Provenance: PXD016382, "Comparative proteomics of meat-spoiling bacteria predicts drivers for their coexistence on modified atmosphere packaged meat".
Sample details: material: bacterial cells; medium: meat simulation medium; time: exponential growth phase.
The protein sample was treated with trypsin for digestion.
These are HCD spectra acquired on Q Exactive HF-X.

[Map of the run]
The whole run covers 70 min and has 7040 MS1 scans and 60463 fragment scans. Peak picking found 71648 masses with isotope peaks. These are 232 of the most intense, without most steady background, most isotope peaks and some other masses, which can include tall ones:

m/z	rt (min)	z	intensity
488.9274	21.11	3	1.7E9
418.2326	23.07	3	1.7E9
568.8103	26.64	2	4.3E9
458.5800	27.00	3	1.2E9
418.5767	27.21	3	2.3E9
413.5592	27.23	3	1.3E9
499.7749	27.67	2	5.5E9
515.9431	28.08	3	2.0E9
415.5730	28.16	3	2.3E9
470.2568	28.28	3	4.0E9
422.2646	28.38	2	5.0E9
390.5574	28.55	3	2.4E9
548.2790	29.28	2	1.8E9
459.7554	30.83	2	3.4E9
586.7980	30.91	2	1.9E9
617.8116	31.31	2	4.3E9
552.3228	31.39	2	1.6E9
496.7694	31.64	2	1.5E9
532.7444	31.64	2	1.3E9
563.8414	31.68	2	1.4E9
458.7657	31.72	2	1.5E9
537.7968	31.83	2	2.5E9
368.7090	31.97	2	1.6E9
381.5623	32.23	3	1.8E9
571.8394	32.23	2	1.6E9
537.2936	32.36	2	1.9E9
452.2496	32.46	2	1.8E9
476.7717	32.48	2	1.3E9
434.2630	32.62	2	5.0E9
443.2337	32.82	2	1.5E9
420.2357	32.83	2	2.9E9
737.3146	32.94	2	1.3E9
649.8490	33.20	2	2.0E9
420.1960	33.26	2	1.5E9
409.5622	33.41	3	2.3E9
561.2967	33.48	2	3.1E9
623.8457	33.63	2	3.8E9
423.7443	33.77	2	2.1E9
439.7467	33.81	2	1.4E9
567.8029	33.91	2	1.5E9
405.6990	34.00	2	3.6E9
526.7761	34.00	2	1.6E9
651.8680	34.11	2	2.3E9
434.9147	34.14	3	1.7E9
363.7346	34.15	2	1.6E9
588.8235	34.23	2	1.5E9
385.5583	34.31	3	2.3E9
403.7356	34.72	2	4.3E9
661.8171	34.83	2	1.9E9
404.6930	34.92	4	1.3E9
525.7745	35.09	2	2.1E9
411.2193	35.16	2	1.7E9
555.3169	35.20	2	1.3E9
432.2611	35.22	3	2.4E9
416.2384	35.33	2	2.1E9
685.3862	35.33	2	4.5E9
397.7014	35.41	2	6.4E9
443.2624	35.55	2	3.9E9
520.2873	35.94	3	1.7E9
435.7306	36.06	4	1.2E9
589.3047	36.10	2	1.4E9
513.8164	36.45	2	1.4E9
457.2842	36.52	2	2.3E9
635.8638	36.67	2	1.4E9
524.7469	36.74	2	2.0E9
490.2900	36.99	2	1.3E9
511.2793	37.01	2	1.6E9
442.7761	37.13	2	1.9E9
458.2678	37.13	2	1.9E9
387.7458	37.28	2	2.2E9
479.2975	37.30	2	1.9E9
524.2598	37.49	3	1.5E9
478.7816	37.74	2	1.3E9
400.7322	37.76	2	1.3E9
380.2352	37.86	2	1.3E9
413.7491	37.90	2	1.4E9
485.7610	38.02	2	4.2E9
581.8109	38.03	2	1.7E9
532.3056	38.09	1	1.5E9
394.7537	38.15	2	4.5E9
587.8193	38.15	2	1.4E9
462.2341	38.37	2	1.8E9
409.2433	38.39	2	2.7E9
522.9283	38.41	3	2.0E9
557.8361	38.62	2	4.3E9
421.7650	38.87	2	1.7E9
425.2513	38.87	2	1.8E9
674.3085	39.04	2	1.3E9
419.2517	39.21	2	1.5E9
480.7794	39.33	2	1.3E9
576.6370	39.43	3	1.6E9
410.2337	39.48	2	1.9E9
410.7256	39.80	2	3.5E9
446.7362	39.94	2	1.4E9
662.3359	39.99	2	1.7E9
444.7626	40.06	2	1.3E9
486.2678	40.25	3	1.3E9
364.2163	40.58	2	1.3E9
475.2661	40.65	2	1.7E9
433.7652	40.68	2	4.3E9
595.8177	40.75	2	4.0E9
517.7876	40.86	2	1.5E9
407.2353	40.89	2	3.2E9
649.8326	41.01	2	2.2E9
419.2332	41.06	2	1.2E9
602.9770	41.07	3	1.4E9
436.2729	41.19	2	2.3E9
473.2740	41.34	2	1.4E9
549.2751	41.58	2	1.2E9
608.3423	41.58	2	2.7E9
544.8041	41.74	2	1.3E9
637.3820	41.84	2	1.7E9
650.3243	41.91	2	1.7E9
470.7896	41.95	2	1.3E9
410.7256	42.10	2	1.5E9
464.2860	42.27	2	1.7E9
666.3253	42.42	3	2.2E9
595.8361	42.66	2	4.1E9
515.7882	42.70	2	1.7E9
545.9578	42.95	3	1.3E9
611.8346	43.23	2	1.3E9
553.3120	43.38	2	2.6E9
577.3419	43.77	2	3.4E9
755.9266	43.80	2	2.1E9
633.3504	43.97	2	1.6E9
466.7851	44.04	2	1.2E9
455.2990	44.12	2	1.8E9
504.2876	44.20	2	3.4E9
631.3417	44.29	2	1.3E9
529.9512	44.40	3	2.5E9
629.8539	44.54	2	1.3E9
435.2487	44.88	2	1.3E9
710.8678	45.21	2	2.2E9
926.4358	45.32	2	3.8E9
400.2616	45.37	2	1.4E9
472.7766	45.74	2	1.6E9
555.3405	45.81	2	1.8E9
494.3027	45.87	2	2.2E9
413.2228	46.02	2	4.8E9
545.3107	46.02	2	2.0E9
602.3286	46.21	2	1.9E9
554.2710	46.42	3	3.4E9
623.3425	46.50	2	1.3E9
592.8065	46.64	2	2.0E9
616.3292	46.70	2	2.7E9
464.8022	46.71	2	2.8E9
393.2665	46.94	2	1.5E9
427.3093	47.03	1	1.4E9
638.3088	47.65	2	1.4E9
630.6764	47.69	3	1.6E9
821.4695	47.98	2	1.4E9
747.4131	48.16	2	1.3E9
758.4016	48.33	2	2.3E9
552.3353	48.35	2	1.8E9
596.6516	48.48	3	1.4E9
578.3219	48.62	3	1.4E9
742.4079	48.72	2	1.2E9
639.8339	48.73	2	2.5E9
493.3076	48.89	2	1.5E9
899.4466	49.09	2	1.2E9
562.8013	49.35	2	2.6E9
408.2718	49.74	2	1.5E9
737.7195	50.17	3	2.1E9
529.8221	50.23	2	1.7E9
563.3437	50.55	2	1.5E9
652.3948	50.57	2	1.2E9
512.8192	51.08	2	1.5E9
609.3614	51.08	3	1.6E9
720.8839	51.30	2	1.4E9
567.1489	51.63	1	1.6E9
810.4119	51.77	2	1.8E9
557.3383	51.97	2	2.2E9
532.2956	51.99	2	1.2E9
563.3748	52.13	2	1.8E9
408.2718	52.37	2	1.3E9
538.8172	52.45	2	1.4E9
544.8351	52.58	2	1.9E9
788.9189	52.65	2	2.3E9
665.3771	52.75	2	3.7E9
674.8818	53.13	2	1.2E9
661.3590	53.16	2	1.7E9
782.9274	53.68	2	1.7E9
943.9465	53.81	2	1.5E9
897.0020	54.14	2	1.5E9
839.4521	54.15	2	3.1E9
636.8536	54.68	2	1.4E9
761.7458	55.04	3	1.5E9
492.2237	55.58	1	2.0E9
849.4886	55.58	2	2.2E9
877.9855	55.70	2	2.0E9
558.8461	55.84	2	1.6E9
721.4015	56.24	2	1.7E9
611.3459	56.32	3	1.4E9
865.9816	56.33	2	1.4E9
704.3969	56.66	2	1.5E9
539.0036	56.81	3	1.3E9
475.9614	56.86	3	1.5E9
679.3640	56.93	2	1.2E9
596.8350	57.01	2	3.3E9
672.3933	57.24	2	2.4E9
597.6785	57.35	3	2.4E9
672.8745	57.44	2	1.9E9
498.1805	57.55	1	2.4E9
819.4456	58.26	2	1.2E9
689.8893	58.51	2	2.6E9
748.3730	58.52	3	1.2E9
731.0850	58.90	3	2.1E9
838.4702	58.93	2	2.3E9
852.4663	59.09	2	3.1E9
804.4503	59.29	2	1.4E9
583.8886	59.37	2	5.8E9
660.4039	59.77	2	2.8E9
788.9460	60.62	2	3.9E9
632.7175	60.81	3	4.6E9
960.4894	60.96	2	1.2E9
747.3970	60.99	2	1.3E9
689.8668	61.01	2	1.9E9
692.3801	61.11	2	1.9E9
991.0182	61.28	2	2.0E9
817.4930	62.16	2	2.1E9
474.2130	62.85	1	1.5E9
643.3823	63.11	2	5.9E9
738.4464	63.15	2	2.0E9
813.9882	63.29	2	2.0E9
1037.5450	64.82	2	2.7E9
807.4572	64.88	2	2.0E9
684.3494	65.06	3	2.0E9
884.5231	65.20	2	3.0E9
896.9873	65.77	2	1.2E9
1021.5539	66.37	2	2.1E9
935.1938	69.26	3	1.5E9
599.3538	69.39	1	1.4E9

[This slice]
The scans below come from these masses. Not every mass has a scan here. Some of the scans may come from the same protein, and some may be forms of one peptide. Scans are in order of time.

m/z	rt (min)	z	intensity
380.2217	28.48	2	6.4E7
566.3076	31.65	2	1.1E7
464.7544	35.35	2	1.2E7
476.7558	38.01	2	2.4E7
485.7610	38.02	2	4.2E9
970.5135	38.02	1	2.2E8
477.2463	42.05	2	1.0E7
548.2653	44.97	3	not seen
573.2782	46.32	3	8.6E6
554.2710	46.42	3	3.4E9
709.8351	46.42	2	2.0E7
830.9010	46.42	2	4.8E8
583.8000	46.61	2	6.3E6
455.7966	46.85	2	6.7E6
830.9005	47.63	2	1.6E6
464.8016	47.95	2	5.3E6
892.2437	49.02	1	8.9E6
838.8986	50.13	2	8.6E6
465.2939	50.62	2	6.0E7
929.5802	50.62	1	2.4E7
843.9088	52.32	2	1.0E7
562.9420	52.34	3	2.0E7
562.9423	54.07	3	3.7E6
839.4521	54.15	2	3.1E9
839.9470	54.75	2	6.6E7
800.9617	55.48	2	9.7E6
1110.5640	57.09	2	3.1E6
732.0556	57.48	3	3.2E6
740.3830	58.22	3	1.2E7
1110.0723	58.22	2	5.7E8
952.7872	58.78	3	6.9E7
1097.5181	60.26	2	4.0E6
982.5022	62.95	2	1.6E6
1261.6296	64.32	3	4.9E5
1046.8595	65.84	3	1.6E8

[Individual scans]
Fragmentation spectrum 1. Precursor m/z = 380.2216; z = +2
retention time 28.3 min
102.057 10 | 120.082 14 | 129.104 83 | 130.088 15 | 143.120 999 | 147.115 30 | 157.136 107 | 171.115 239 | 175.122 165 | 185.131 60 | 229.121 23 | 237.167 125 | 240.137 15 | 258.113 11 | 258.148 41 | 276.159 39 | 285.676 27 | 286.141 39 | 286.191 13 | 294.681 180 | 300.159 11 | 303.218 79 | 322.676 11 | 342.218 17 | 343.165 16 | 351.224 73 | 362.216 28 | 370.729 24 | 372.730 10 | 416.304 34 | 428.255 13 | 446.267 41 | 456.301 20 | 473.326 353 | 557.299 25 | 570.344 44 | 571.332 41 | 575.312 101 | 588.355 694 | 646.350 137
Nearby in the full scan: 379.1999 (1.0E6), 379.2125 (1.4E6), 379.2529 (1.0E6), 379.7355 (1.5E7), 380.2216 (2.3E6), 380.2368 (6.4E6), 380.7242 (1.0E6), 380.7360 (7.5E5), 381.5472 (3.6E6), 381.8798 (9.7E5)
Matches:
#1 LAEGIEK | good
#2 LAEIGEK | speculative
Peak annotations (best match): y1 +K 147.115; y2 +E 276.159; y4 +GI 446.267; y5 +E 575.312; y6 +A 646.350; b2 +LA 185.131; y1-H2O 129.104; y1-NH3 130.088; y2-H2O 258.148; y4-H2O 428.255; y5-H2O 557.299; a2 157.136; immonium E 102.057

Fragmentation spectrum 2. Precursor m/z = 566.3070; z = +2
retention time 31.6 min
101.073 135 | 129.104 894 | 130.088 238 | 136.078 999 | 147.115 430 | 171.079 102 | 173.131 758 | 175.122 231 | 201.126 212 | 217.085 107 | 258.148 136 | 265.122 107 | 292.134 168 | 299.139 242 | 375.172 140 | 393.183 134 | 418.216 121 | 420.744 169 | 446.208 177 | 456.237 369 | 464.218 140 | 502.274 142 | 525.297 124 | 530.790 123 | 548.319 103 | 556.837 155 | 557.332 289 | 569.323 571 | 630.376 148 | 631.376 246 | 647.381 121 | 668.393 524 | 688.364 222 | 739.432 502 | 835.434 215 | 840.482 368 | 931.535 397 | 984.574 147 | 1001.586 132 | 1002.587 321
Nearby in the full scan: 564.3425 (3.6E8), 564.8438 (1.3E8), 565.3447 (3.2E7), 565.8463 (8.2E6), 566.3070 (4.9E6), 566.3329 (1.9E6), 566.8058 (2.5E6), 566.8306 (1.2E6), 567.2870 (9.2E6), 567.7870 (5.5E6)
Matches:
#1 AGYTAVISH(+57.02)R | fair
Peak annotations: y1 +R 175.122; y3 +SH(+57.02) 456.237; y4 +I 569.323; y5 +V 668.393; y6 +A 739.432; y7 +T 840.482; y7 2+ 420.744; y8 2+ +Y 502.274; y9 2+ +G 530.790; b3 +AGY 292.134; b4 +T 393.183; b5 +A 464.218; b4-H2O 375.172; b5-H2O 446.208; a2 101.073; internal IS-CO 173.131; internal IS 201.126; internal YT 265.122; immonium Y 136.078

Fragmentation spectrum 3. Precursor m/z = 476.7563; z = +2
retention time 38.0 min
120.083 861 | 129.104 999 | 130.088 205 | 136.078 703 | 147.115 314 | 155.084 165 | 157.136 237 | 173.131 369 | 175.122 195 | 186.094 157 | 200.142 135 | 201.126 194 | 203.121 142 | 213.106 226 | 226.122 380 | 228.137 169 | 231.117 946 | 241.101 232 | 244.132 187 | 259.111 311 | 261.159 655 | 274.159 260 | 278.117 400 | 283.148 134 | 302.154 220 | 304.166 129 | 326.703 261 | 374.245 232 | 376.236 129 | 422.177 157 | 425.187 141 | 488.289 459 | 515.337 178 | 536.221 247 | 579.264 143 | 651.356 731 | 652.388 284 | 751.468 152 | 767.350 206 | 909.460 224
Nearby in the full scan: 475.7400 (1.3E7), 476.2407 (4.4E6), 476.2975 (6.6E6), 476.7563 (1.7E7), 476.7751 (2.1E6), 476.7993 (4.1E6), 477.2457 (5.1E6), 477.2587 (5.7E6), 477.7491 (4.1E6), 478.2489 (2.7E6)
Matches:
#1 AT(-18.01)FYNINK | good
Peak annotations: y1 +K 147.115; y2 +N 261.159; y3 +I 374.245; y4 +N 488.289; y5 +Y 651.356; b2 +AT(-18.01) 155.084; b3 +F 302.154; b5 +YN 579.264; y1-H2O 129.104; y1-NH3 130.088; y2-NH3 244.132; a3 274.159; internal NI-CO 200.142; internal T(-18.01)F-CO 203.121; internal T(-18.01)F-H2O 213.106; internal NI 228.137; internal T(-18.01)F 231.117; internal YN 278.117; internal FYN 425.187; immonium F 120.083; immonium Y 136.078

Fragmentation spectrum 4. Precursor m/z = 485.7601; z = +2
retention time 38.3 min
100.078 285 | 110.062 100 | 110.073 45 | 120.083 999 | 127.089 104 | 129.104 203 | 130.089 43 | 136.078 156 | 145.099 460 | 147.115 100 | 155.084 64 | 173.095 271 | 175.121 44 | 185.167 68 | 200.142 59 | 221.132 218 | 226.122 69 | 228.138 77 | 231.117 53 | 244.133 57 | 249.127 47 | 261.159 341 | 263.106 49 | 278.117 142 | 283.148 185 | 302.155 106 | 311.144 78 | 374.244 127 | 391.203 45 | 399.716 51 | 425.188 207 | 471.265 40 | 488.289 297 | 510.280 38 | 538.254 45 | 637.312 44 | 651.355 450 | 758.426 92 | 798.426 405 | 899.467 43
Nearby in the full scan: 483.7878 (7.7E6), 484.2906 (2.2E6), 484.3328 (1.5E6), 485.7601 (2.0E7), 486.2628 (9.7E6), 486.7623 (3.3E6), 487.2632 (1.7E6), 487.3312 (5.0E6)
Relative to scan 3, the neutral mass is about 18.01 Da heavier. The peaks in common include that scan's y1, y2, y3, y4 and y5. Moved by the same mass: that scan's b2 to 173.095.
Matches:
#1 ATFYNINK | firm
Peak annotations: y1 +K 147.115; y2 +N 261.159; y3 +I 374.244; y4 +N 488.289; y5 +Y 651.355; y6 +F 798.426; y6 2+ 399.716; y7 +T 899.467; b2 +AT 173.095; y1-H2O 129.104; y1-NH3 130.089; y2-NH3 244.133; y4-NH3 471.265; y6-NH3 2+ 391.203; b2-H2O 155.084; b3-H2O 302.155; a2 145.099; internal NI-CO 200.142; internal TF-CO 221.132; internal NI 228.138; internal TF-H2O 231.117; internal TF 249.127; internal YN 278.117; internal FY-CO 283.148; internal FY 311.144; internal FYN 425.188; immonium F 120.083; immonium Y 136.078

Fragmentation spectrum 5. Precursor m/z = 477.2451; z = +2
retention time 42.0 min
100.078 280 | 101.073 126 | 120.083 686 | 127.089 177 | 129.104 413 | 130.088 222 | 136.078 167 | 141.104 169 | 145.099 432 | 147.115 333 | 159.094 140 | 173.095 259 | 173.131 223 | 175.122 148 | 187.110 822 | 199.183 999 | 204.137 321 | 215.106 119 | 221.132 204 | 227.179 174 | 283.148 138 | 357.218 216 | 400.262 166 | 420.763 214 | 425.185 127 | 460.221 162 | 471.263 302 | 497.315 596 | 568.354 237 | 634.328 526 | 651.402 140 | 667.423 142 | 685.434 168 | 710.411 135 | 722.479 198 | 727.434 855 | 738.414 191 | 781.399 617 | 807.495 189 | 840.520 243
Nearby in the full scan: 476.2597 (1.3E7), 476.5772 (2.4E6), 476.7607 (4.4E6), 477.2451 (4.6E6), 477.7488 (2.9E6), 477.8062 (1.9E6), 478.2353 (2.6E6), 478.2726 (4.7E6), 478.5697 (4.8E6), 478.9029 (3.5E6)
Compared with scan 4, this peptide measures about 17.03 Da lighter. Recurring here: scan 4's b2 and y1. Moved by the same mass: scan 4's y3 to 357.218, y4 to 471.263, y5 to 634.328, y6 to 781.399.
Matches:
#1 ATFYNIN(-17.03)K | fair
#2 ATFYN(-17.03)INK | speculative
The peaks do not settle the modification site.
Peak annotations (best match): y1 +K 147.115; y3 +IN(-17.03) 357.218; y4 +N 471.263; y5 +Y 634.328; y6 +F 781.399; b2 +AT 173.095; y1-H2O 129.104; y1-NH3 130.088; a2 145.099; internal FYN 425.185; immonium F 120.083; immonium Y 136.078

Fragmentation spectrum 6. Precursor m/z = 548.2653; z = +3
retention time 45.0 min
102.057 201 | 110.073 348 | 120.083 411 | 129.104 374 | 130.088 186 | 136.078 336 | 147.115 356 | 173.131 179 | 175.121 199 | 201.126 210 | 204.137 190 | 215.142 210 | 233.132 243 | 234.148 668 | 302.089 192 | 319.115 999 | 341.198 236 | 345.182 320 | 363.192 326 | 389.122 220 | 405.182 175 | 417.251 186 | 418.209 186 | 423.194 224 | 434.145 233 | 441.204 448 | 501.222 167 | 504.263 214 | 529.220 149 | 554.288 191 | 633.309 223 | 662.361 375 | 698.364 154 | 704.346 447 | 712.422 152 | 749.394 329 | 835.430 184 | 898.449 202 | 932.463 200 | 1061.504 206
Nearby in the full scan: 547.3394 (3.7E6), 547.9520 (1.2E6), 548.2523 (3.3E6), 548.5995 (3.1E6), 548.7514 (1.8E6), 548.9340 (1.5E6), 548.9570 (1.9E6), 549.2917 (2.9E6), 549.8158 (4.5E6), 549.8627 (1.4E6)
Matches:
#1 IED(-18.01)ELEDLAEYHGK | tentative
#2 IE(-18.01)DELEDLAEYHGK | speculative
#3 IEDE(-18.01)LEDLAEYHGK | speculative
The peaks do not settle the modification site.
Peak annotations (best match): y1 +K 147.115; y2 +G 204.137; y3 +H 341.198; y4 +Y 504.263; y5 +E 633.309; y6 +A 704.346; y8 +DL 932.463; y9 +E 1061.504; y1-H2O 129.104; y1-NH3 130.088; a2 215.142; immonium E 102.057; immonium H 110.073; immonium Y 136.078

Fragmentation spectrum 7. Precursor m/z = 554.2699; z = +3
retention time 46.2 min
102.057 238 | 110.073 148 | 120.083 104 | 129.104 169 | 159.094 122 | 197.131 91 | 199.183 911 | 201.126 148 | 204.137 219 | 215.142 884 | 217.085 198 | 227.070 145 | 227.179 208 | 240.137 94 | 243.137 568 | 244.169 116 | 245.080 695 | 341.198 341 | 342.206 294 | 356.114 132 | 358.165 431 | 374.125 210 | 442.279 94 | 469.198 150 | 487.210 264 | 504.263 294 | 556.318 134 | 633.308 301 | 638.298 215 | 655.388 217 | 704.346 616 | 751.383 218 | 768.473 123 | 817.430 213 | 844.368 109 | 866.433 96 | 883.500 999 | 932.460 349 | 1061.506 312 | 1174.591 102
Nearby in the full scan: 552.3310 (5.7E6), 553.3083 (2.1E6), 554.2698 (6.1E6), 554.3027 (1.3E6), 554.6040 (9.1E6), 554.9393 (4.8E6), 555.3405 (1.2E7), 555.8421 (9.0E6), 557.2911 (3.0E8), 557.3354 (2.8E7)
Matches:
#1 IEDELEDLAEYHGK | firm
Peak annotations: y2 +GK 204.137; y3 +H 341.198; y4 +Y 504.263; y5 +E 633.308; y6 +A 704.346; y7 +L 817.430; y8 +D 932.460; y9 +E 1061.506; y10 +L 1174.591; b2 +IE 243.137; b3 +D 358.165; b4 +E 487.210; b7 +LED 844.368; y1-H2O 129.104; b4-H2O 469.198; a2 215.142; internal ED-CO 217.085; internal ED-H2O 227.070; internal ED 245.080; internal EDE-H2O 356.114; internal EDE 374.125; immonium E 102.057; immonium H 110.073

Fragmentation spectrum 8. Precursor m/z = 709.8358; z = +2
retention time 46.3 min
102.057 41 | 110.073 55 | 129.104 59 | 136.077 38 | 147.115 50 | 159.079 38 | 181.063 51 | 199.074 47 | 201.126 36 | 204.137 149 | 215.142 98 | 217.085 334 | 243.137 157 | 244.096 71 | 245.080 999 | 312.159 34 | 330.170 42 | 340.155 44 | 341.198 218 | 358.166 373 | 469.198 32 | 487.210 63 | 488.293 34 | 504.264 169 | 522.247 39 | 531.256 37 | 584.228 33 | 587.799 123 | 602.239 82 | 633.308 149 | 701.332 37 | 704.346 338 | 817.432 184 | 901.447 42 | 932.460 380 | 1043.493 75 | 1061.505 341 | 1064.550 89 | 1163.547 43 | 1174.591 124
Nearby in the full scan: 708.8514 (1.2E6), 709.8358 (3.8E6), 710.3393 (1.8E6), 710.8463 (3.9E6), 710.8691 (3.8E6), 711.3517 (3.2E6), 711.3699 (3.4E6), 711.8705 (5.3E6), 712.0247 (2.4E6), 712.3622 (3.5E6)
Relative to scan 7, this peptide measures about 242.13 Da lighter. The two peak together, so the shorter may have broken off the longer in the ion source. Recurring here: scan 7's y3, y4, y5, y6, y7, y8, y9 and y10. Moved by the same mass: scan 7's b4 to 245.080 (b2 here), b7 to 602.239 (b5 here).
Matches:
#1 DELEDLAEYHGK | firm
Peak annotations: y1 +K 147.115; y2 +G 204.137; y3 +H 341.198; y4 +Y 504.264; y5 +E 633.308; y6 +A 704.346; y7 +L 817.432; y8 +D 932.460; y9 +E 1061.505; y9 2+ 531.256; y10 +L 1174.591; y10 2+ 587.799; b2 +DE 245.080; b3 +L 358.166; b4 +E 487.210; b5 +D 602.239; y1-H2O 129.104; y9-H2O 1043.493; y9-H2O 2+ 522.247; b3-H2O 340.155; b4-H2O 469.198; b5-H2O 584.228; a2 217.085; a3 330.170; internal EL-CO 215.142; internal EL 243.137; immonium E 102.057; immonium H 110.073; immonium Y 136.077

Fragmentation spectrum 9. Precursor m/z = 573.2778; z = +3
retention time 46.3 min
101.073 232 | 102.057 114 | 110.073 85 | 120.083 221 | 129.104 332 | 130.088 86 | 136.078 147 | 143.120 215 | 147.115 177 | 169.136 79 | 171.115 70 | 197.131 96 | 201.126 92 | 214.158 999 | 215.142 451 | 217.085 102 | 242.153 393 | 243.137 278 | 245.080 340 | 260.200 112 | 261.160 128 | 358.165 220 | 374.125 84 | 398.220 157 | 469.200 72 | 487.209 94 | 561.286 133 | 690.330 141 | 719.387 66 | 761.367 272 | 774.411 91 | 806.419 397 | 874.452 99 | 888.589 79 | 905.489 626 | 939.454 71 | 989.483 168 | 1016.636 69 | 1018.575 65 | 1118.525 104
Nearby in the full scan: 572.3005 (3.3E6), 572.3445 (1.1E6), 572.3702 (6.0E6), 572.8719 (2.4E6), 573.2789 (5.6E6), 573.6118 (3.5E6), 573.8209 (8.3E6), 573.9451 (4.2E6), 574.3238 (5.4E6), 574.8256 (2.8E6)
Matches:
#1 IEDELEDLAEYH(+57.02)GK | tentative
Peak annotations: y1 +K 147.115; y3 +H(+57.02)G 398.220; y4 +Y 561.286; y5 +E 690.330; y6 +A 761.367; y7 +L 874.452; y8 +D 989.483; y9 +E 1118.525; b2 +IE 243.137; b3 +D 358.165; b4 +E 487.209; y1-H2O 129.104; y1-NH3 130.088; b4-H2O 469.200; a2 215.142; internal EDE 374.125; immonium E 102.057; immonium H 110.073; immonium Y 136.078

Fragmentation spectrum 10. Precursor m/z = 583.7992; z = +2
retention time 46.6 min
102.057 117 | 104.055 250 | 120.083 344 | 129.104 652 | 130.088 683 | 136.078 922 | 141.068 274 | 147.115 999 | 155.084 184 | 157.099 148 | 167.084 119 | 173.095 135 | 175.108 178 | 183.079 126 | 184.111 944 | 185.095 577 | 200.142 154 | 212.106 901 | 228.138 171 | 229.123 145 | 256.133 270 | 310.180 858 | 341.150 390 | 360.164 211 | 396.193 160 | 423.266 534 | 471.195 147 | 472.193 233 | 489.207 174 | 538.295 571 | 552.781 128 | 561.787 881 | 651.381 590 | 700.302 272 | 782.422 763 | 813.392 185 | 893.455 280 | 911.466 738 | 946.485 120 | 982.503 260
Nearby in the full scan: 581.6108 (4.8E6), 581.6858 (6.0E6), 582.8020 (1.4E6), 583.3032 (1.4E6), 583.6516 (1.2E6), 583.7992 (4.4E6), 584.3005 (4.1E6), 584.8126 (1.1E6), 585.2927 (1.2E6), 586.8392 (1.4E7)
Matches:
#1 TT(-18.01)AEMIDLYK | tentative
#2 T(-18.01)TAEMIDLYK | speculative
The peaks do not settle the modification site.
Peak annotations (best match): y1 +K 147.115; y2 +Y 310.180; y3 +L 423.266; y4 +D 538.295; y5 +I 651.381; y6 +M 782.422; y7 +E 911.466; y8 +A 982.503; b2 +TT(-18.01) 185.095; b3 +A 256.133; y1-H2O 129.104; y1-NH3 130.088; y7-H2O 893.455; b2-H2O 167.084; a2 157.099; a3 228.138; internal T(-18.01)A 155.084; internal ID 229.123; internal MID 360.164; internal EMID 489.207; immonium E 102.057; immonium M 104.055; immonium Y 136.078

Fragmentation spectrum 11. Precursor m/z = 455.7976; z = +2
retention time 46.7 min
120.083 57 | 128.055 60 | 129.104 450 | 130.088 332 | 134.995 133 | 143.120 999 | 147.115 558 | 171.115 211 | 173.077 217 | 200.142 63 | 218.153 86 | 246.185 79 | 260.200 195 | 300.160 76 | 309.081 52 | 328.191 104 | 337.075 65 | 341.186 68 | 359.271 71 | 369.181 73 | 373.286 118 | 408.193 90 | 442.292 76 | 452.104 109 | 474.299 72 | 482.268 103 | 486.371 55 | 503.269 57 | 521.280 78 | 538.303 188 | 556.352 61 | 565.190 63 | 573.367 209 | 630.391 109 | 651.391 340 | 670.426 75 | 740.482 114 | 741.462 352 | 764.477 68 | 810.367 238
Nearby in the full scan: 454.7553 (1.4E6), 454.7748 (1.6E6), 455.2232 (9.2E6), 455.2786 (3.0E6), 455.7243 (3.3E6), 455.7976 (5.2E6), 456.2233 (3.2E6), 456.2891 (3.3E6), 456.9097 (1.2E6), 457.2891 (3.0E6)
Matches:
#1 GIANS(-18.01)ILIK | fair
Peak annotations: y1 +K 147.115; y2 +I 260.200; y3 +L 373.286; y4 +I 486.371; y7 +ANS(-18.01) 740.482; b2 +GI 171.115; b6 538.303; b7 +L 651.391; b8 +I 764.477; y1-H2O 129.104; y1-NH3 130.088; b5-NH3 408.193; b6-NH3 521.280; a2 143.120

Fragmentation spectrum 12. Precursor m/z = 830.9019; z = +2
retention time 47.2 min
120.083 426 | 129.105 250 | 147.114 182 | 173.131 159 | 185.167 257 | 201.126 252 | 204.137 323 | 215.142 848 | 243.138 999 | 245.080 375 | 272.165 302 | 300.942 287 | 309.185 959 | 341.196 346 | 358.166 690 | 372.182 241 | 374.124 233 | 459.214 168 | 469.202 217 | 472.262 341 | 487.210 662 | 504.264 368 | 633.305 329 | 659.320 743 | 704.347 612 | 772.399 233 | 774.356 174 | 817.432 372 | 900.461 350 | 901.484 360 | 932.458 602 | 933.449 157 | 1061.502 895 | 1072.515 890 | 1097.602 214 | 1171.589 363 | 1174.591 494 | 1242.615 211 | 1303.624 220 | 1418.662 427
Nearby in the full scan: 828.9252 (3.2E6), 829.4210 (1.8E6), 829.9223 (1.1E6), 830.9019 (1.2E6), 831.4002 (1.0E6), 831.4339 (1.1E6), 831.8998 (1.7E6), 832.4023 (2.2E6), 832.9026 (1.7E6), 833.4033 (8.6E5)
The same neutral mass as scan 7, in a different charge state. Shared peaks include scan 7's y3, y4, y5, y6, y7, y8, y9 and y10.
Matches:
#1 IEDELEDLAEYHGK | firm
Peak annotations: y1 +K 147.114; y2 +G 204.137; y3 +H 341.196; y4 +Y 504.264; y5 +E 633.305; y6 +A 704.347; y7 +L 817.432; y8 +D 932.458; y9 +E 1061.502; y10 +L 1174.591; y11 +E 1303.624; y12 +D 1418.662; y13 2+ +E 774.356; b2 +IE 243.138; b3 +D 358.166; b4 +E 487.210; y1-H2O 129.105; b4-H2O 469.202; a2 215.142; a4 459.214; internal ED 245.080; internal ELE 372.182; internal EDE 374.124
Probable second peptide in the scan: TVAFAVGDGALPSNEGR, 2+, precursor 830.93. Ions: b2 201.126; b3 272.165; y6 659.320; y9 900.461; y11 1072.515; y12 1171.589

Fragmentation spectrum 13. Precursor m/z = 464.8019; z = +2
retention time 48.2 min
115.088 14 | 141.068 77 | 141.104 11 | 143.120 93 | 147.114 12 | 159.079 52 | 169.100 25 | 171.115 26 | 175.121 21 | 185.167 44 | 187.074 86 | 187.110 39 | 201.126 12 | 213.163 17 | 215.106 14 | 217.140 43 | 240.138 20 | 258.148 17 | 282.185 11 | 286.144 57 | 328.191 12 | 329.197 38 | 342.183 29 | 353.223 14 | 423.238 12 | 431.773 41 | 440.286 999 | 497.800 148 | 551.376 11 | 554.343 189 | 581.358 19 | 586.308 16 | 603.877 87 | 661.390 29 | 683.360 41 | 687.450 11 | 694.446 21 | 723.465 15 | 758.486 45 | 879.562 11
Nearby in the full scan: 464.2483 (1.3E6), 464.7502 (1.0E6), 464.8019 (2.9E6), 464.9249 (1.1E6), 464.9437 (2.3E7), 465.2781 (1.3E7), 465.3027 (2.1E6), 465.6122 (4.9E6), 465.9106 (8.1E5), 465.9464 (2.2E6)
Matches:
#1 GIANSILIK | good
Peak annotations: y1 +K 147.114; y6 687.450; y7 +A 758.486; b2 +GI 171.115; a2 143.120

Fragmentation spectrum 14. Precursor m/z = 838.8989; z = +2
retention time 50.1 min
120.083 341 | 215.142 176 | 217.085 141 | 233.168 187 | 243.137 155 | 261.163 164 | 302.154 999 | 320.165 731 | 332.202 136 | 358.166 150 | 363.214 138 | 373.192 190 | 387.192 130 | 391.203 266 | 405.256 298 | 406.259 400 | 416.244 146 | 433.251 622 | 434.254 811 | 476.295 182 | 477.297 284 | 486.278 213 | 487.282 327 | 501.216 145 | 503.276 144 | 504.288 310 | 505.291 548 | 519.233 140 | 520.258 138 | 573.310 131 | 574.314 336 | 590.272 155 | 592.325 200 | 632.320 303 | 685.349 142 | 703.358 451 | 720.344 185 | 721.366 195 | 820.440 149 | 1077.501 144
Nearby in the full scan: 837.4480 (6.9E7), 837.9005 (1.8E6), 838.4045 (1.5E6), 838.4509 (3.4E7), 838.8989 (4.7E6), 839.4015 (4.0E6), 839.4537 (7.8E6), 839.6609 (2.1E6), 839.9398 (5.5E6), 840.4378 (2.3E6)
Matches: no peptide assigned

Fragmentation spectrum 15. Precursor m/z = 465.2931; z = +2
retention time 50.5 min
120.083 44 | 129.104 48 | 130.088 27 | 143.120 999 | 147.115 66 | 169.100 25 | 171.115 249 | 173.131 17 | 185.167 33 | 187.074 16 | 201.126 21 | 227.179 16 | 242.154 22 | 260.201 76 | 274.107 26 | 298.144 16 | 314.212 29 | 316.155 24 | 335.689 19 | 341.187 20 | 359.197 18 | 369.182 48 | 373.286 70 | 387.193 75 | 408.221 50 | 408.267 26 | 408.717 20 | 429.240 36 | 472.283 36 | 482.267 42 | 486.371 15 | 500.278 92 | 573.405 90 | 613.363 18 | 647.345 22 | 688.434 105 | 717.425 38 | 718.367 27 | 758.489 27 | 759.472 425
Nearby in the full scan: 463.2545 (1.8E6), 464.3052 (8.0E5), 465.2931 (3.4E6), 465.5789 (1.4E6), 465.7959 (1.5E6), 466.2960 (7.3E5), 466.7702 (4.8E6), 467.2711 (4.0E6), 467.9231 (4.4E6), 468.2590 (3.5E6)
Compared with scan 13, this peptide measures about 0.98 Da heavier. Shared peaks include scan 13's b2 and y1. Shifted by that mass: that scan's y6 to 688.434, y7 to 759.472.
Matches:
#1 GIAN(+0.98)SILIK | firm
Peak annotations: y1 +K 147.115; y2 +I 260.201; y3 +L 373.286; y4 +I 486.371; y5 +S 573.405; y6 +N(+0.98) 688.434; y7 +A 759.472; b2 +GI 171.115; b3 +A 242.154; y1-H2O 129.104; y1-NH3 130.088; a2 143.120; internal SI-CO 173.131; internal AN(+0.98) 187.074; internal SI 201.126; internal IL 227.179; internal AN(+0.98)S 274.107; internal N(+0.98)SI-H2O 298.144; internal SIL 314.212; internal N(+0.98)SI 316.155; internal IAN(+0.98)S 387.193; internal N(+0.98)SIL 429.240

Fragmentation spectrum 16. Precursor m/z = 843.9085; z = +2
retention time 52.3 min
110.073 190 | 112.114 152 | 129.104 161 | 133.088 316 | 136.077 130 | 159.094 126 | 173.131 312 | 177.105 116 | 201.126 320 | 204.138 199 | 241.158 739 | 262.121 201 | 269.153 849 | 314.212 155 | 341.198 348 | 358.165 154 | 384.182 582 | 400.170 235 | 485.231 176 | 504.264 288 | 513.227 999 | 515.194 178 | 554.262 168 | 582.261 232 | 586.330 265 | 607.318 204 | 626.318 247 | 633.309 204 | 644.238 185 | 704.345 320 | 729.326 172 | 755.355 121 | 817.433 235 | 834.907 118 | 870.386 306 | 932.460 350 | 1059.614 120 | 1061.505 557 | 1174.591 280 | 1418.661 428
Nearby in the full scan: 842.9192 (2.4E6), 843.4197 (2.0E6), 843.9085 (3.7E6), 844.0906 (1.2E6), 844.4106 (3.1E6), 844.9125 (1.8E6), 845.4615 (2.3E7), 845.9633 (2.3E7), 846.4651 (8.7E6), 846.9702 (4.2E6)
Relative to scan 12, this peptide measures about 26.01 Da heavier. Recurring here: that scan's y4, y5, y6, y7, y8, y9, y10 and y12. Shifted by that mass: that scan's b2 to 269.153, b3 to 384.182, b4 to 513.227.
Matches:
#1 (+26.02)-IEDELEDLAEYHGK | good
Peak annotations: y2 +GK 204.138; y3 +H 341.198; y4 +Y 504.264; y5 +E 633.309; y6 +A 704.345; y7 +L 817.433; y8 +D 932.460; y9 +E 1061.505; y10 +L 1174.591; y12 +DE 1418.661; b2 +(+26.02)-IE 269.153; b3 +D 384.182; b4 +E 513.227; b5 +L 626.318; b6 +E 755.355; b7 +D 870.386; y1-H2O 129.104; a1 112.114; a2 241.158; a4 485.231; p-H2O 2+ 834.907; internal DEL 358.165; immonium H 110.073; immonium Y 136.077

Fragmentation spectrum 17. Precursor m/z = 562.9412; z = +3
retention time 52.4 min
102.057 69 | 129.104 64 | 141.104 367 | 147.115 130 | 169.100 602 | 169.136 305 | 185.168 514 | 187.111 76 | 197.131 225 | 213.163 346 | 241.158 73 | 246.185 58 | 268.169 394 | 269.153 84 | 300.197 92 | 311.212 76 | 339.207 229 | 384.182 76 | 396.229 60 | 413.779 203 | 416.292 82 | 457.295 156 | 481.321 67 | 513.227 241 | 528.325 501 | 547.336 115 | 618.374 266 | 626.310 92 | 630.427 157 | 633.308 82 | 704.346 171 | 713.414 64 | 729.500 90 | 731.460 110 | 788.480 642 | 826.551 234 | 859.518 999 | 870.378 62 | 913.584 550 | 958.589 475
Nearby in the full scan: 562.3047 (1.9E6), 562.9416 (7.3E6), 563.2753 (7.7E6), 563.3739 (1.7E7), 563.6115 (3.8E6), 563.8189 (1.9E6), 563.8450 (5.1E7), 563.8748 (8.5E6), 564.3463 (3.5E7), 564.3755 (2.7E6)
Matches:
#1 (+26.02)-IEDELEDLAEYHGK | tentative
Peak annotations: y1 +K 147.115; y5 633.308; y6 +A 704.346; b2 +(+26.02)-IE 269.153; b3 +D 384.182; b4 +E 513.227; b5 +L 626.310; b7 +ED 870.378; y1-H2O 129.104; y2-NH3 187.111; a2 241.158; immonium E 102.057

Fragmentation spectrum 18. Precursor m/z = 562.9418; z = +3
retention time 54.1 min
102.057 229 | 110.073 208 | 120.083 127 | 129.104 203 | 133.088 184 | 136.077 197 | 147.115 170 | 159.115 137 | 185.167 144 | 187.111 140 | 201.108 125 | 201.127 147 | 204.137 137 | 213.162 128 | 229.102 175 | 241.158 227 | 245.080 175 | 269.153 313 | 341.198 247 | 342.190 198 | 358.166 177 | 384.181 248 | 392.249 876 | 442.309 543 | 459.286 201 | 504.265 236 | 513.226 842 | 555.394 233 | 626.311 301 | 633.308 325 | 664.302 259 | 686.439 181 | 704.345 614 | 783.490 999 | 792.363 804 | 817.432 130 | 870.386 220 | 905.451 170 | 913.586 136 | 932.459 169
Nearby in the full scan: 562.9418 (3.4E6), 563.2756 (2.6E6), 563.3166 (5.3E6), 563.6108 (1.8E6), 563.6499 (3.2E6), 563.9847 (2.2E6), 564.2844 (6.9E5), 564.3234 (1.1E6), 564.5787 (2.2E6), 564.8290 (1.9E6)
The same neutral mass as scan 16, at another charge, but 2 min later. The peaks in common include scan 16's b7, y2, y3, y4, y5, y6, y7 and y8.
Matches:
#1 (+26.02)-IEDELEDLAEYHGK | good
Peak annotations: y1 +K 147.115; y2 +G 204.137; y3 +H 341.198; y4 +Y 504.265; y5 +E 633.308; y6 +A 704.345; y7 +L 817.432; y8 +D 932.459; b2 +(+26.02)-IE 269.153; b3 +D 384.181; b4 +E 513.226; b5 +L 626.311; b7 +ED 870.386; y1-H2O 129.104; y2-NH3 187.111; a2 241.158; internal ED 245.080; internal DEL 358.166; immonium E 102.057; immonium H 110.073; immonium Y 136.077

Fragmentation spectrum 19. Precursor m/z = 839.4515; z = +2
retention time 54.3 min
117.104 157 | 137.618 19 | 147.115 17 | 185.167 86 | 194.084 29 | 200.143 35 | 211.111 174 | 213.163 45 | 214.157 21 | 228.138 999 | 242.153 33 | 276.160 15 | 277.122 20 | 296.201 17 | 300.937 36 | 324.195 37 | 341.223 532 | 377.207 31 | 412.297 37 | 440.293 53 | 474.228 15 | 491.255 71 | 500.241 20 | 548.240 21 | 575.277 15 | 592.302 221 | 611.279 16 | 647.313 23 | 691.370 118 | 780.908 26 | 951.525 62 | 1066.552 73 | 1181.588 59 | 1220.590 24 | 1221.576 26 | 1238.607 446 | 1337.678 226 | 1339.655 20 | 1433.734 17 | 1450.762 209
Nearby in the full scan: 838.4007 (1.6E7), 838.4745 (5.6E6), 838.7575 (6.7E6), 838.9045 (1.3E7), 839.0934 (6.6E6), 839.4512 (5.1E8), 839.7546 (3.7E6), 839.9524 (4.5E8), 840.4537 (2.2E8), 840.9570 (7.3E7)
Matches:
#1 VQLVGDDLFVTNTEK | firm
Peak annotations: y1 +K 147.115; y2 +E 276.160; y3 +T 377.207; y4 +N 491.255; y5 +T 592.302; y6 +V 691.370; y8 +LF 951.525; y9 +D 1066.552; y10 +D 1181.588; y11 +G 1238.607; y12 +V 1337.678; y13 +L 1450.762; b2 +VQ 228.138; b3 +L 341.223; b4 +V 440.293; y4-NH3 474.228; y5-NH3 575.277; y11-H2O 1220.590; y11-NH3 1221.576; y13-NH3 1433.734; y14-H2O 2+ 780.908; b2-NH3 211.111; b3-NH3 324.195; a2 200.143; a4 412.297; internal LV-CO 185.167; internal LV 213.163; internal QL-CO 214.157; internal QL 242.153

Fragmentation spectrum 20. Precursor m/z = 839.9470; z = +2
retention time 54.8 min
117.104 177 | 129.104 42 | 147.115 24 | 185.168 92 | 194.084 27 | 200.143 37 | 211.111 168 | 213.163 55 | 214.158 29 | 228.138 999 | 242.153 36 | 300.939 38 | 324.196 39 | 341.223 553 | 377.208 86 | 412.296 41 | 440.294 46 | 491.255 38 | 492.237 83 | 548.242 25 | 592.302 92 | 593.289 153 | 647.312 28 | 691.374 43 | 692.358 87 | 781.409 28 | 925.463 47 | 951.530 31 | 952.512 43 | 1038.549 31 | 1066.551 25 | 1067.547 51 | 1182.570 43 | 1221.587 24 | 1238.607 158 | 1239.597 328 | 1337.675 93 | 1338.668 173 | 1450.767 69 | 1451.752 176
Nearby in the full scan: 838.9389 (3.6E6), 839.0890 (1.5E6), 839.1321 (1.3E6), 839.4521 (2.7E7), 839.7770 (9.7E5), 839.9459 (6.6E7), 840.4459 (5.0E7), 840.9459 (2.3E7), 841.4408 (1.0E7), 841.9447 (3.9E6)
Relative to scan 19, the neutral mass is about 0.99 Da heavier. Shared peaks include that scan's b2, b3, b4, y1 and y3. Moved by the same mass: that scan's y4 to 492.237, y5 to 593.289, y6 to 692.358, y8 to 952.512, y9 to 1067.547.
Matches:
#1 VQLVGDDLFVTN(+0.98)TEK | good
Peak annotations: y1 +K 147.115; y3 +TE 377.208; y4 +N(+0.98) 492.237; y5 +T 593.289; y6 +V 692.358; y8 +LF 952.512; y9 +D 1067.547; y10 +D 1182.570; y11 +G 1239.597; y12 +V 1338.668; y13 +L 1451.752; b2 +VQ 228.138; b3 +L 341.223; b4 +V 440.294; y1-H2O 129.104; y11-H2O 1221.587; y14-H2O 2+ 781.409; b2-NH3 211.111; b3-NH3 324.196; a2 200.143; a4 412.296; internal LV-CO 185.168; internal LV 213.163; internal QL-CO 214.158; internal QL 242.153

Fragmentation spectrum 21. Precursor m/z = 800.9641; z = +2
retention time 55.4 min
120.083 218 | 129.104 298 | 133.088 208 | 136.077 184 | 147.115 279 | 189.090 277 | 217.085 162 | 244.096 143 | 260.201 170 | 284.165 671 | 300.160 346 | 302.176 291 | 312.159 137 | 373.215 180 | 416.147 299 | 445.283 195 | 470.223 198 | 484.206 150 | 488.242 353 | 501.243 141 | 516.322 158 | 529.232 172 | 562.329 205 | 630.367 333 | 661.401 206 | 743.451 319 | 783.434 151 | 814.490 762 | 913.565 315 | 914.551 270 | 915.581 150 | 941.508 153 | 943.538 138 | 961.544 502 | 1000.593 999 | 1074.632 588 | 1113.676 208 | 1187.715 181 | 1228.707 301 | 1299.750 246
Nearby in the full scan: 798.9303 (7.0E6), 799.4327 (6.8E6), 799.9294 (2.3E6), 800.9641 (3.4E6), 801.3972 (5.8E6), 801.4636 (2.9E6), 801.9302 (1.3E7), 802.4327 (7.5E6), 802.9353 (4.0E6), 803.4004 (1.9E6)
Matches:
#1 STIADISVALNAGQIK | firm
Peak annotations: y1 +K 147.115; y2 +I 260.201; y4 +GQ 445.283; y5 +A 516.322; y6 +N 630.367; y7 +L 743.451; y8 +A 814.490; y9 +V 913.565; y10 +S 1000.593; y11 +I 1113.676; y12 +D 1228.707; y13 +A 1299.750; b2 +ST 189.090; b3 +I 302.176; b4 +A 373.215; b5 +D 488.242; y1-H2O 129.104; b3-H2O 284.165; internal IAD 300.160

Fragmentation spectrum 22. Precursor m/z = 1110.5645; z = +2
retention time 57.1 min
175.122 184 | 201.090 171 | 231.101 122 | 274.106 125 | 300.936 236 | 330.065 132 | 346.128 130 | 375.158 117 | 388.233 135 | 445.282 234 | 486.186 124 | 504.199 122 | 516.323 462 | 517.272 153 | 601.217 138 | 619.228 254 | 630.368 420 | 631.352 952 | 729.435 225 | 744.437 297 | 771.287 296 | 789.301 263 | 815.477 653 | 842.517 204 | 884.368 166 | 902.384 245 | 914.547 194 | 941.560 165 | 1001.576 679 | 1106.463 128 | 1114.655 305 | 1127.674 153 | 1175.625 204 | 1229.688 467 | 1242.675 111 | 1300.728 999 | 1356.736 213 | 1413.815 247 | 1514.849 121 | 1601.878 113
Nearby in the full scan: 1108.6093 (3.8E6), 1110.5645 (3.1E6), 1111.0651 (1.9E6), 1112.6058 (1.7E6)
Matches:
#1 SGETEDSTIADISVALN(+0.98)AGQIK | firm
Peak annotations: y4 445.282; y5 +A 516.323; y6 +N(+0.98) 631.352; y7 +L 744.437; y8 +A 815.477; y9 +V 914.547; y10 +S 1001.576; y11 +I 1114.655; y12 +D 1229.688; y13 +A 1300.728; y14 +I 1413.815; y15 +T 1514.849; y16 +S 1601.878; b3 +SGE 274.106; b4 +T 375.158; b5 +E 504.199; b6 +D 619.228; b11 1106.463; b5-H2O 486.186; b6-H2O 601.217; b8-H2O 789.301; b9-H2O 902.384; internal ET 231.101; internal TED 346.128

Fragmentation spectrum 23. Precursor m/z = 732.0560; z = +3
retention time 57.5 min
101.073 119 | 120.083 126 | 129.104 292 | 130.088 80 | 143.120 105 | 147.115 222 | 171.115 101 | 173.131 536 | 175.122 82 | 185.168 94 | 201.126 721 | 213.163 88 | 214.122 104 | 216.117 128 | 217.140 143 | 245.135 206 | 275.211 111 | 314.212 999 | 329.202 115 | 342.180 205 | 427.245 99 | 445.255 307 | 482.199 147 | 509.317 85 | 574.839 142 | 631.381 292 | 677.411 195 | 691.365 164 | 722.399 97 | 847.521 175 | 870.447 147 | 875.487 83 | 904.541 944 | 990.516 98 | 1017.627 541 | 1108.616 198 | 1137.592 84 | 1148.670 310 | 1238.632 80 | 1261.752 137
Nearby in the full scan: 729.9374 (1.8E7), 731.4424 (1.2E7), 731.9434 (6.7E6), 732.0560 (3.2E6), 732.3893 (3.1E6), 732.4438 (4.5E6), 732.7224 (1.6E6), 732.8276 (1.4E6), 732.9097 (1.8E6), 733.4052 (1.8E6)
Matches:
#1 VNQIGTLTETFDAIEMAK(+57.02)R | speculative
#2 VNQIGTLTETFDAIEM(+57.02)AKR | speculative
#3 VNQIGTLTETFDAIE(+57.02)MAKR | speculative
The peaks do not settle the modification site.
Peak annotations (best match): y1 +R 175.122; y5 691.365; y7 +AI 875.487; y8 +D 990.516; y9 +F 1137.592; y10 +T 1238.632; y15 2+ 870.447; b2 +VN 214.122; b3 +Q 342.180; immonium Q 101.073; immonium F 120.083

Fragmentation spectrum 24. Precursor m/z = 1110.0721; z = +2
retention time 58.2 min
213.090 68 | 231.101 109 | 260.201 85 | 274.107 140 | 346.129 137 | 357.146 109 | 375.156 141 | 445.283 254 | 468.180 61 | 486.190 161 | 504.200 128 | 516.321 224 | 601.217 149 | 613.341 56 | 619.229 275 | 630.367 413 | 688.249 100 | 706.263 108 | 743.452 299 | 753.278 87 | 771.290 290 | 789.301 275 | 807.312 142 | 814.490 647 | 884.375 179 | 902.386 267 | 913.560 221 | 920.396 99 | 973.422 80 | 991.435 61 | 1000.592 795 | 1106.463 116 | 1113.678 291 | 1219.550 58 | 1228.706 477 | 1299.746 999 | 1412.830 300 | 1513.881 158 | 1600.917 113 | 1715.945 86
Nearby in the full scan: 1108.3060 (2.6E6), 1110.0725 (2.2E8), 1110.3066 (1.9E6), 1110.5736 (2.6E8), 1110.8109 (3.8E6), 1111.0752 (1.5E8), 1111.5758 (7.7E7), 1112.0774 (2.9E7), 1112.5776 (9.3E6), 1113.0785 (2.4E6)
Against scan 22, the neutral mass is about 0.98 Da lighter. Recurring here: that scan's b3, b4, b5, b6, b11, y4 and y5. Shifted by that mass: that scan's y6 to 630.367, y7 to 743.452, y8 to 814.490, y9 to 913.560, y10 to 1000.592.
Matches:
#1 SGETEDSTIADISVALNAGQIK | firm
Peak annotations: y2 +IK 260.201; y4 +GQ 445.283; y5 +A 516.321; y6 +N 630.367; y7 +L 743.452; y8 +A 814.490; y9 +V 913.560; y10 +S 1000.592; y11 +I 1113.678; y12 +D 1228.706; y13 +A 1299.746; y14 +I 1412.830; y15 +T 1513.881; y16 +S 1600.917; y17 +D 1715.945; b3 +SGE 274.107; b4 +T 375.156; b5 +E 504.200; b6 +D 619.229; b7 +S 706.263; b8 +T 807.312; b9 +I 920.396; b10 +A 991.435; b11 +D 1106.463; b12 +I 1219.550; y6-NH3 613.341; b4-H2O 357.146; b5-H2O 486.190; b6-H2O 601.217; b7-H2O 688.249; b8-H2O 789.301; b9-H2O 902.386; b10-H2O 973.422; internal ET-H2O 213.090; internal ET 231.101; internal TED 346.129

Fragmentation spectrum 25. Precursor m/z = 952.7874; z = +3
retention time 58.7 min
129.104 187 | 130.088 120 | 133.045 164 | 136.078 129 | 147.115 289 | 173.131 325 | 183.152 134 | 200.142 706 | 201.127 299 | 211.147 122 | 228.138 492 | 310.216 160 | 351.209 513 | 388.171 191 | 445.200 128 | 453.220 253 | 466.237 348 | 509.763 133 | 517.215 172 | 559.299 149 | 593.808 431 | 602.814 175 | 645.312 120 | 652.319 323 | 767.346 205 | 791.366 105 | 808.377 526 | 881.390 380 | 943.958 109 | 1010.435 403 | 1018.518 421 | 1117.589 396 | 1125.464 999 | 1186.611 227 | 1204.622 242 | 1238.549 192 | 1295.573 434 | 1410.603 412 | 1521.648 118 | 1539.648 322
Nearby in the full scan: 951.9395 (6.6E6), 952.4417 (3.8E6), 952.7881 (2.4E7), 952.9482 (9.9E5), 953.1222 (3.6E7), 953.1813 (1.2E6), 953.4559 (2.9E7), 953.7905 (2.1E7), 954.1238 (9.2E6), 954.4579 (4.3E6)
Matches:
#1 NLC(+57.02)EKYPIVSIEDGLDENDWDGFK | firm
Peak annotations: y1 +K 147.115; y3 +GF 351.209; y4 +D 466.237; y5 +W 652.319; y6 +D 767.346; y7 +N 881.390; y8 +E 1010.435; y9 +D 1125.464; y10 +L 1238.549; y11 +G 1295.573; y12 +D 1410.603; y13 +E 1539.648; b2 +NL 228.138; b3 +C(+57.02) 388.171; b4 +E 517.215; b5 +K 645.312; b6 +Y 808.377; b7 2+ +P 453.220; b8 +I 1018.518; b8 2+ 509.763; b9 +V 1117.589; b9 2+ 559.299; b10 +S 1204.622; b10 2+ 602.814; y1-H2O 129.104; y1-NH3 130.088; y13-H2O 1521.648; b10-H2O 1186.611; b10-H2O 2+ 593.808; a2 200.142; internal SI-CO 173.131; internal PI-CO 183.152; internal SI 201.127; internal PI 211.147; internal PIV 310.216; internal SIED 445.200; immonium C(cam) 133.045; immonium Y 136.078

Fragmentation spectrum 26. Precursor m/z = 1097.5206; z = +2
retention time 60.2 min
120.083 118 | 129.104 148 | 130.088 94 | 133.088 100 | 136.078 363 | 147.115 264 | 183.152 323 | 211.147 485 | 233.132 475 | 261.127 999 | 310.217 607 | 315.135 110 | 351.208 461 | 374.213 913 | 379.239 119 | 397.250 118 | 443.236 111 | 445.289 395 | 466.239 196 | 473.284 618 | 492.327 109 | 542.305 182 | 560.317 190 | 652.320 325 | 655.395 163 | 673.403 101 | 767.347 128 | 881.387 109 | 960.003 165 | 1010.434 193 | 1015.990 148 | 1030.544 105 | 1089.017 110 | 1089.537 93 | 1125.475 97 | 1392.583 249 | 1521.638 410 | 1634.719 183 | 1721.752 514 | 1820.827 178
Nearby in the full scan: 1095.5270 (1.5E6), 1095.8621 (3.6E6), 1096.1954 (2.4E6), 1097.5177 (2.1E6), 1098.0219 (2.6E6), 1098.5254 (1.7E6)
Relative to scan 25, this peptide measures about 662.31 Da lighter. The peaks in common include scan 25's y1, y3, y4, y5, y6, y7, y8 and y9.
Matches:
#1 YPIVSIED(-18.01)GLDENDWDGFK | fair
#2 YPIVSIEDGLD(-18.01)ENDWDGFK | speculative
The peaks do not settle the modification site.
Peak annotations (best match): y1 +K 147.115; y3 +GF 351.208; y4 +D 466.239; y5 +W 652.320; y6 +D 767.347; y7 +N 881.387; y8 +E 1010.434; y9 +D 1125.475; y12 +D(-18.01)GL 1392.583; y13 +E 1521.638; y14 +I 1634.719; y15 +S 1721.752; y16 +V 1820.827; y18 2+ +PI 1015.990; b2 +YP 261.127; b3 +I 374.213; b4 +V 473.284; b5 +S 560.317; b6 +I 673.403; y1-H2O 129.104; y1-NH3 130.088; b5-H2O 542.305; b6-H2O 655.395; a2 233.132; a4 445.289; internal PI-CO 183.152; internal PI 211.147; internal PIV 310.217; internal PIVS 397.250; immonium F 120.083; immonium Y 136.078

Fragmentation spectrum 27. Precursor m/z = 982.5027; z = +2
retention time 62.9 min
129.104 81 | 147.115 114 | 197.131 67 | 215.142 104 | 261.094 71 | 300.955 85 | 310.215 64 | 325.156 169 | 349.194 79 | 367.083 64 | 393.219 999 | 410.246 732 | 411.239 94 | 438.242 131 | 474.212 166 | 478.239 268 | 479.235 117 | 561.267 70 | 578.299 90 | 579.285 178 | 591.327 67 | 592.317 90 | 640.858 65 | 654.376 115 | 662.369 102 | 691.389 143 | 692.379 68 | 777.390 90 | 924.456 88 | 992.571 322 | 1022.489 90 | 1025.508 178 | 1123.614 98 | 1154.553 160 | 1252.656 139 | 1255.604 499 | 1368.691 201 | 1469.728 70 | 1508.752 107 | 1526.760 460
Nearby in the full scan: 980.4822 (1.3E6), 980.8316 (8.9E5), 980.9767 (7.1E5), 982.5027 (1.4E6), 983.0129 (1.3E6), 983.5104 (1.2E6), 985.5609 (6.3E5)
Matches:
#1 VN(-17.03)QIGTLTETFDAIEMAK | tentative
#2 VNQ(-17.03)IGTLTETFDAIEMAK | speculative
The peaks do not settle the modification site.
Peak annotations (best match): y1 +K 147.115; y3 +MA 349.194; y4 +E 478.239; y5 +I 591.327; y6 +A 662.369; y7 +D 777.390; y8 +F 924.456; y9 +T 1025.508; y10 +E 1154.553; y11 +T 1255.604; y12 +L 1368.691; y13 +T 1469.728; y14 +G 1526.760; b3 +VN(-17.03)Q 325.156; b4 +I 438.242; y1-H2O 129.104; y14-H2O 1508.752; b6-H2O 578.299; b6-NH3 579.285; b7-H2O 691.389; b7-NH3 692.379; a4 410.246; internal TL-H2O 197.131; internal TL 215.142; internal EM 261.094

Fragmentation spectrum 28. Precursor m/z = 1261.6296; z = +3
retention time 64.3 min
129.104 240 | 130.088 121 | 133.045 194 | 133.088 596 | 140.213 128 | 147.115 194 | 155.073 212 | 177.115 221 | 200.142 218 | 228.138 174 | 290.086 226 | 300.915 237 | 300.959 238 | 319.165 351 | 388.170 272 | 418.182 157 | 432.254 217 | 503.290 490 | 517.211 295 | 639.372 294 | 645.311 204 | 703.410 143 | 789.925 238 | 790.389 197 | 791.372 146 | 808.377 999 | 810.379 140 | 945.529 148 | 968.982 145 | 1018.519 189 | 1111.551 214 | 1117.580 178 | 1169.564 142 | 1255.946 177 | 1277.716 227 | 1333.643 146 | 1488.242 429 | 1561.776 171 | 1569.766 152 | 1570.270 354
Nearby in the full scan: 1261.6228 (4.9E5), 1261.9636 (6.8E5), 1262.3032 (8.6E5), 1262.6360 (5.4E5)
Against scan 25, this peptide measures about 926.53 Da heavier. The peaks in common include that scan's b2, b3, b4, b5, b6, b8, b9 and y1. Shifted by that mass: that scan's y3 to 1277.716 (y12 here).
Matches:
#1 NLC(+57.02)EKYPIVSIEDGLDENDWDGFKELTVALGDK | firm
Peak annotations: y1 +K 147.115; y3 +GD 319.165; y4 +L 432.254; y5 +A 503.290; y7 +TV 703.410; y9 +EL 945.529; y12 +GFK 1277.716; y12 2+ 639.372; y14 2+ +WD 789.925; y17 2+ +END 968.982; y20 2+ +GLD 1111.551; y24 2+ 1333.643; y27 2+ +PIV 1488.242; y28 2+ +Y 1569.766; b2 +NL 228.138; b3 +C(+57.02) 388.170; b4 +E 517.211; b5 +K 645.311; b6 +Y 808.377; b8 +PI 1018.519; b9 +V 1117.580; b13 1561.776; y1-H2O 129.104; y1-NH3 130.088; a2 200.142; p-NH3 3+ 1255.946; internal C(+57.02)E 290.086; internal C(+57.02)EK 418.182; immonium C(cam) 133.045; y28 2+ iso1 1570.270

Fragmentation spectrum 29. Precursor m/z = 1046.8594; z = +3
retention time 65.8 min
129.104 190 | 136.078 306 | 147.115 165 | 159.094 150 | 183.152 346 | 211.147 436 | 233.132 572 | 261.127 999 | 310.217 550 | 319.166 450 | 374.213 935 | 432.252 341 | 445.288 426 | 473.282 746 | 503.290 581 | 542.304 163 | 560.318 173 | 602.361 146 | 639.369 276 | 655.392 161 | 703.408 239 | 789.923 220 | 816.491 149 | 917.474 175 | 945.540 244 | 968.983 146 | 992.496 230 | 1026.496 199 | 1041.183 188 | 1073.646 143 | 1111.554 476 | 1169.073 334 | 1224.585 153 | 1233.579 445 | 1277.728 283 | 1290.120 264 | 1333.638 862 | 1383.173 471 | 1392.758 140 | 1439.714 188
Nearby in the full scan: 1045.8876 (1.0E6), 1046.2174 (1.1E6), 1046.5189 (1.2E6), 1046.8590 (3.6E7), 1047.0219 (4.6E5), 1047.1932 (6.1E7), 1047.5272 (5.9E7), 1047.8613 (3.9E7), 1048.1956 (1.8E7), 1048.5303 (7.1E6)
Against scan 28, this peptide measures about 644.31 Da lighter. The peaks in common include scan 28's y7, y9, y12, y12 2+, y14 2+, y17 2+, y20 2+ and y24 2+. Moved by the same mass: that scan's b8 to 374.213 (b3 here), b13 to 917.474 (b8 here).
Matches:
#1 YPIVSIEDGLDENDWDGFKELTVALGDK | firm
Peak annotations: y1 +K 147.115; y3 +GD 319.166; y4 +L 432.252; y5 +A 503.290; y6 +V 602.361; y7 +T 703.408; y8 +L 816.491; y9 +E 945.540; y12 +GFK 1277.728; y12 2+ 639.369; y13 +D 1392.758; y14 2+ +W 789.923; y17 2+ +END 968.983; y18 2+ +D 1026.496; y20 2+ +GL 1111.554; y21 2+ +D 1169.073; y22 2+ +E 1233.579; y23 2+ +I 1290.120; y24 2+ +S 1333.638; y25 2+ +V 1383.173; y26 2+ +I 1439.714; y27 3+ +P 992.496; b2 +YP 261.127; b3 +I 374.213; b4 +V 473.282; b5 +S 560.318; b8 +IED 917.474; y1-H2O 129.104; y22-H2O 2+ 1224.585; b5-H2O 542.304; b6-H2O 655.392; a2 233.132; a4 445.288; p-NH3 3+ 1041.183; internal PI-CO 183.152; internal PI 211.147; internal PIV 310.217; immonium Y 136.078; immonium W 159.094

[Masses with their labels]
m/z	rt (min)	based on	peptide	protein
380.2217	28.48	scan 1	LAEGIEK	eno
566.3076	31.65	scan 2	AGYTAVISH(+57.02)R (uncertain)	eno, if the peptide is right
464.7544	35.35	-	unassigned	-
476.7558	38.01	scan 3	AT(-18.01)FYNINK	eno
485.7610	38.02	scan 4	ATFYNINK	eno
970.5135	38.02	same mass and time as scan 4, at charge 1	ATFYNINK	eno
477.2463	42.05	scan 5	ATFYNIN(-17.03)K (uncertain)	eno, if the peptide is right
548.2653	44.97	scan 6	IED(-18.01)ELEDLAEYHGK (site uncertain)	eno
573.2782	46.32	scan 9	IEDELEDLAEYH(+57.02)GK (only a guess)	eno, if the peptide is right
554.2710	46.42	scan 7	IEDELEDLAEYHGK	eno
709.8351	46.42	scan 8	DELEDLAEYHGK	eno
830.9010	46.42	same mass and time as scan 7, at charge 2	IEDELEDLAEYHGK	eno
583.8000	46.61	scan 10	TT(-18.01)AEMIDLYK (site uncertain)	eno
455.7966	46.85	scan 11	GIANS(-18.01)ILIK (uncertain)	eno, if the peptide is right
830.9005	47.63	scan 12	IEDELEDLAEYHGK	eno
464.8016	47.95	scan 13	GIANSILIK	eno
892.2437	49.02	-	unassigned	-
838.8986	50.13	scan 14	unassigned	-
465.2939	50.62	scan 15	GIAN(+0.98)SILIK	eno
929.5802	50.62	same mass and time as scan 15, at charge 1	GIAN(+0.98)SILIK	eno
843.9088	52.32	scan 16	(+26.02)-IEDELEDLAEYHGK	eno
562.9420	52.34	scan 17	(+26.02)-IEDELEDLAEYHGK (only a guess)	eno, if the peptide is right
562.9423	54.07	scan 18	(+26.02)-IEDELEDLAEYHGK	eno
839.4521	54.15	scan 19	VQLVGDDLFVTNTEK	eno
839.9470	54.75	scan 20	VQLVGDDLFVTN(+0.98)TEK	eno
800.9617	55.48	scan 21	STIADISVALNAGQIK	eno
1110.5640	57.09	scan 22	SGETEDSTIADISVALN(+0.98)AGQIK	eno
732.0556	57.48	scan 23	VNQIGTLTETFDAIEMAK(+57.02)R (only a guess)	eno, if the peptide is right
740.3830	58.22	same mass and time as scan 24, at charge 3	SGETEDSTIADISVALNAGQIK	eno
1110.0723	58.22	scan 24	SGETEDSTIADISVALNAGQIK	eno
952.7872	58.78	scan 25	NLC(+57.02)EKYPIVSIEDGLDENDWDGFK	eno
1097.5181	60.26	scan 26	YPIVSIED(-18.01)GLDENDWDGFK (site uncertain)	eno
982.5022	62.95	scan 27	VN(-17.03)QIGTLTETFDAIEMAK (only a guess)	eno, if the peptide is right
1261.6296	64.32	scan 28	NLC(+57.02)EKYPIVSIEDGLDENDWDGFKELTVALGDK	eno
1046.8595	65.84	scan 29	YPIVSIEDGLDENDWDGFKELTVALGDK	eno

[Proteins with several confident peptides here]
- Scans 1, 3, 4, 6, 7, 8, 10, 12, 13, 15, 16, 18, 19, 20, 21, 22, 24, 25, 26, 28 and 29: 13 peptides of Enolase (eno, A0A1D2K5L8). These scans cover residues 267-340, 370-391 and 410-431 of its 431 residues. Scans 2, 5, 9, 11, 17, 23 and 27 may belong here too.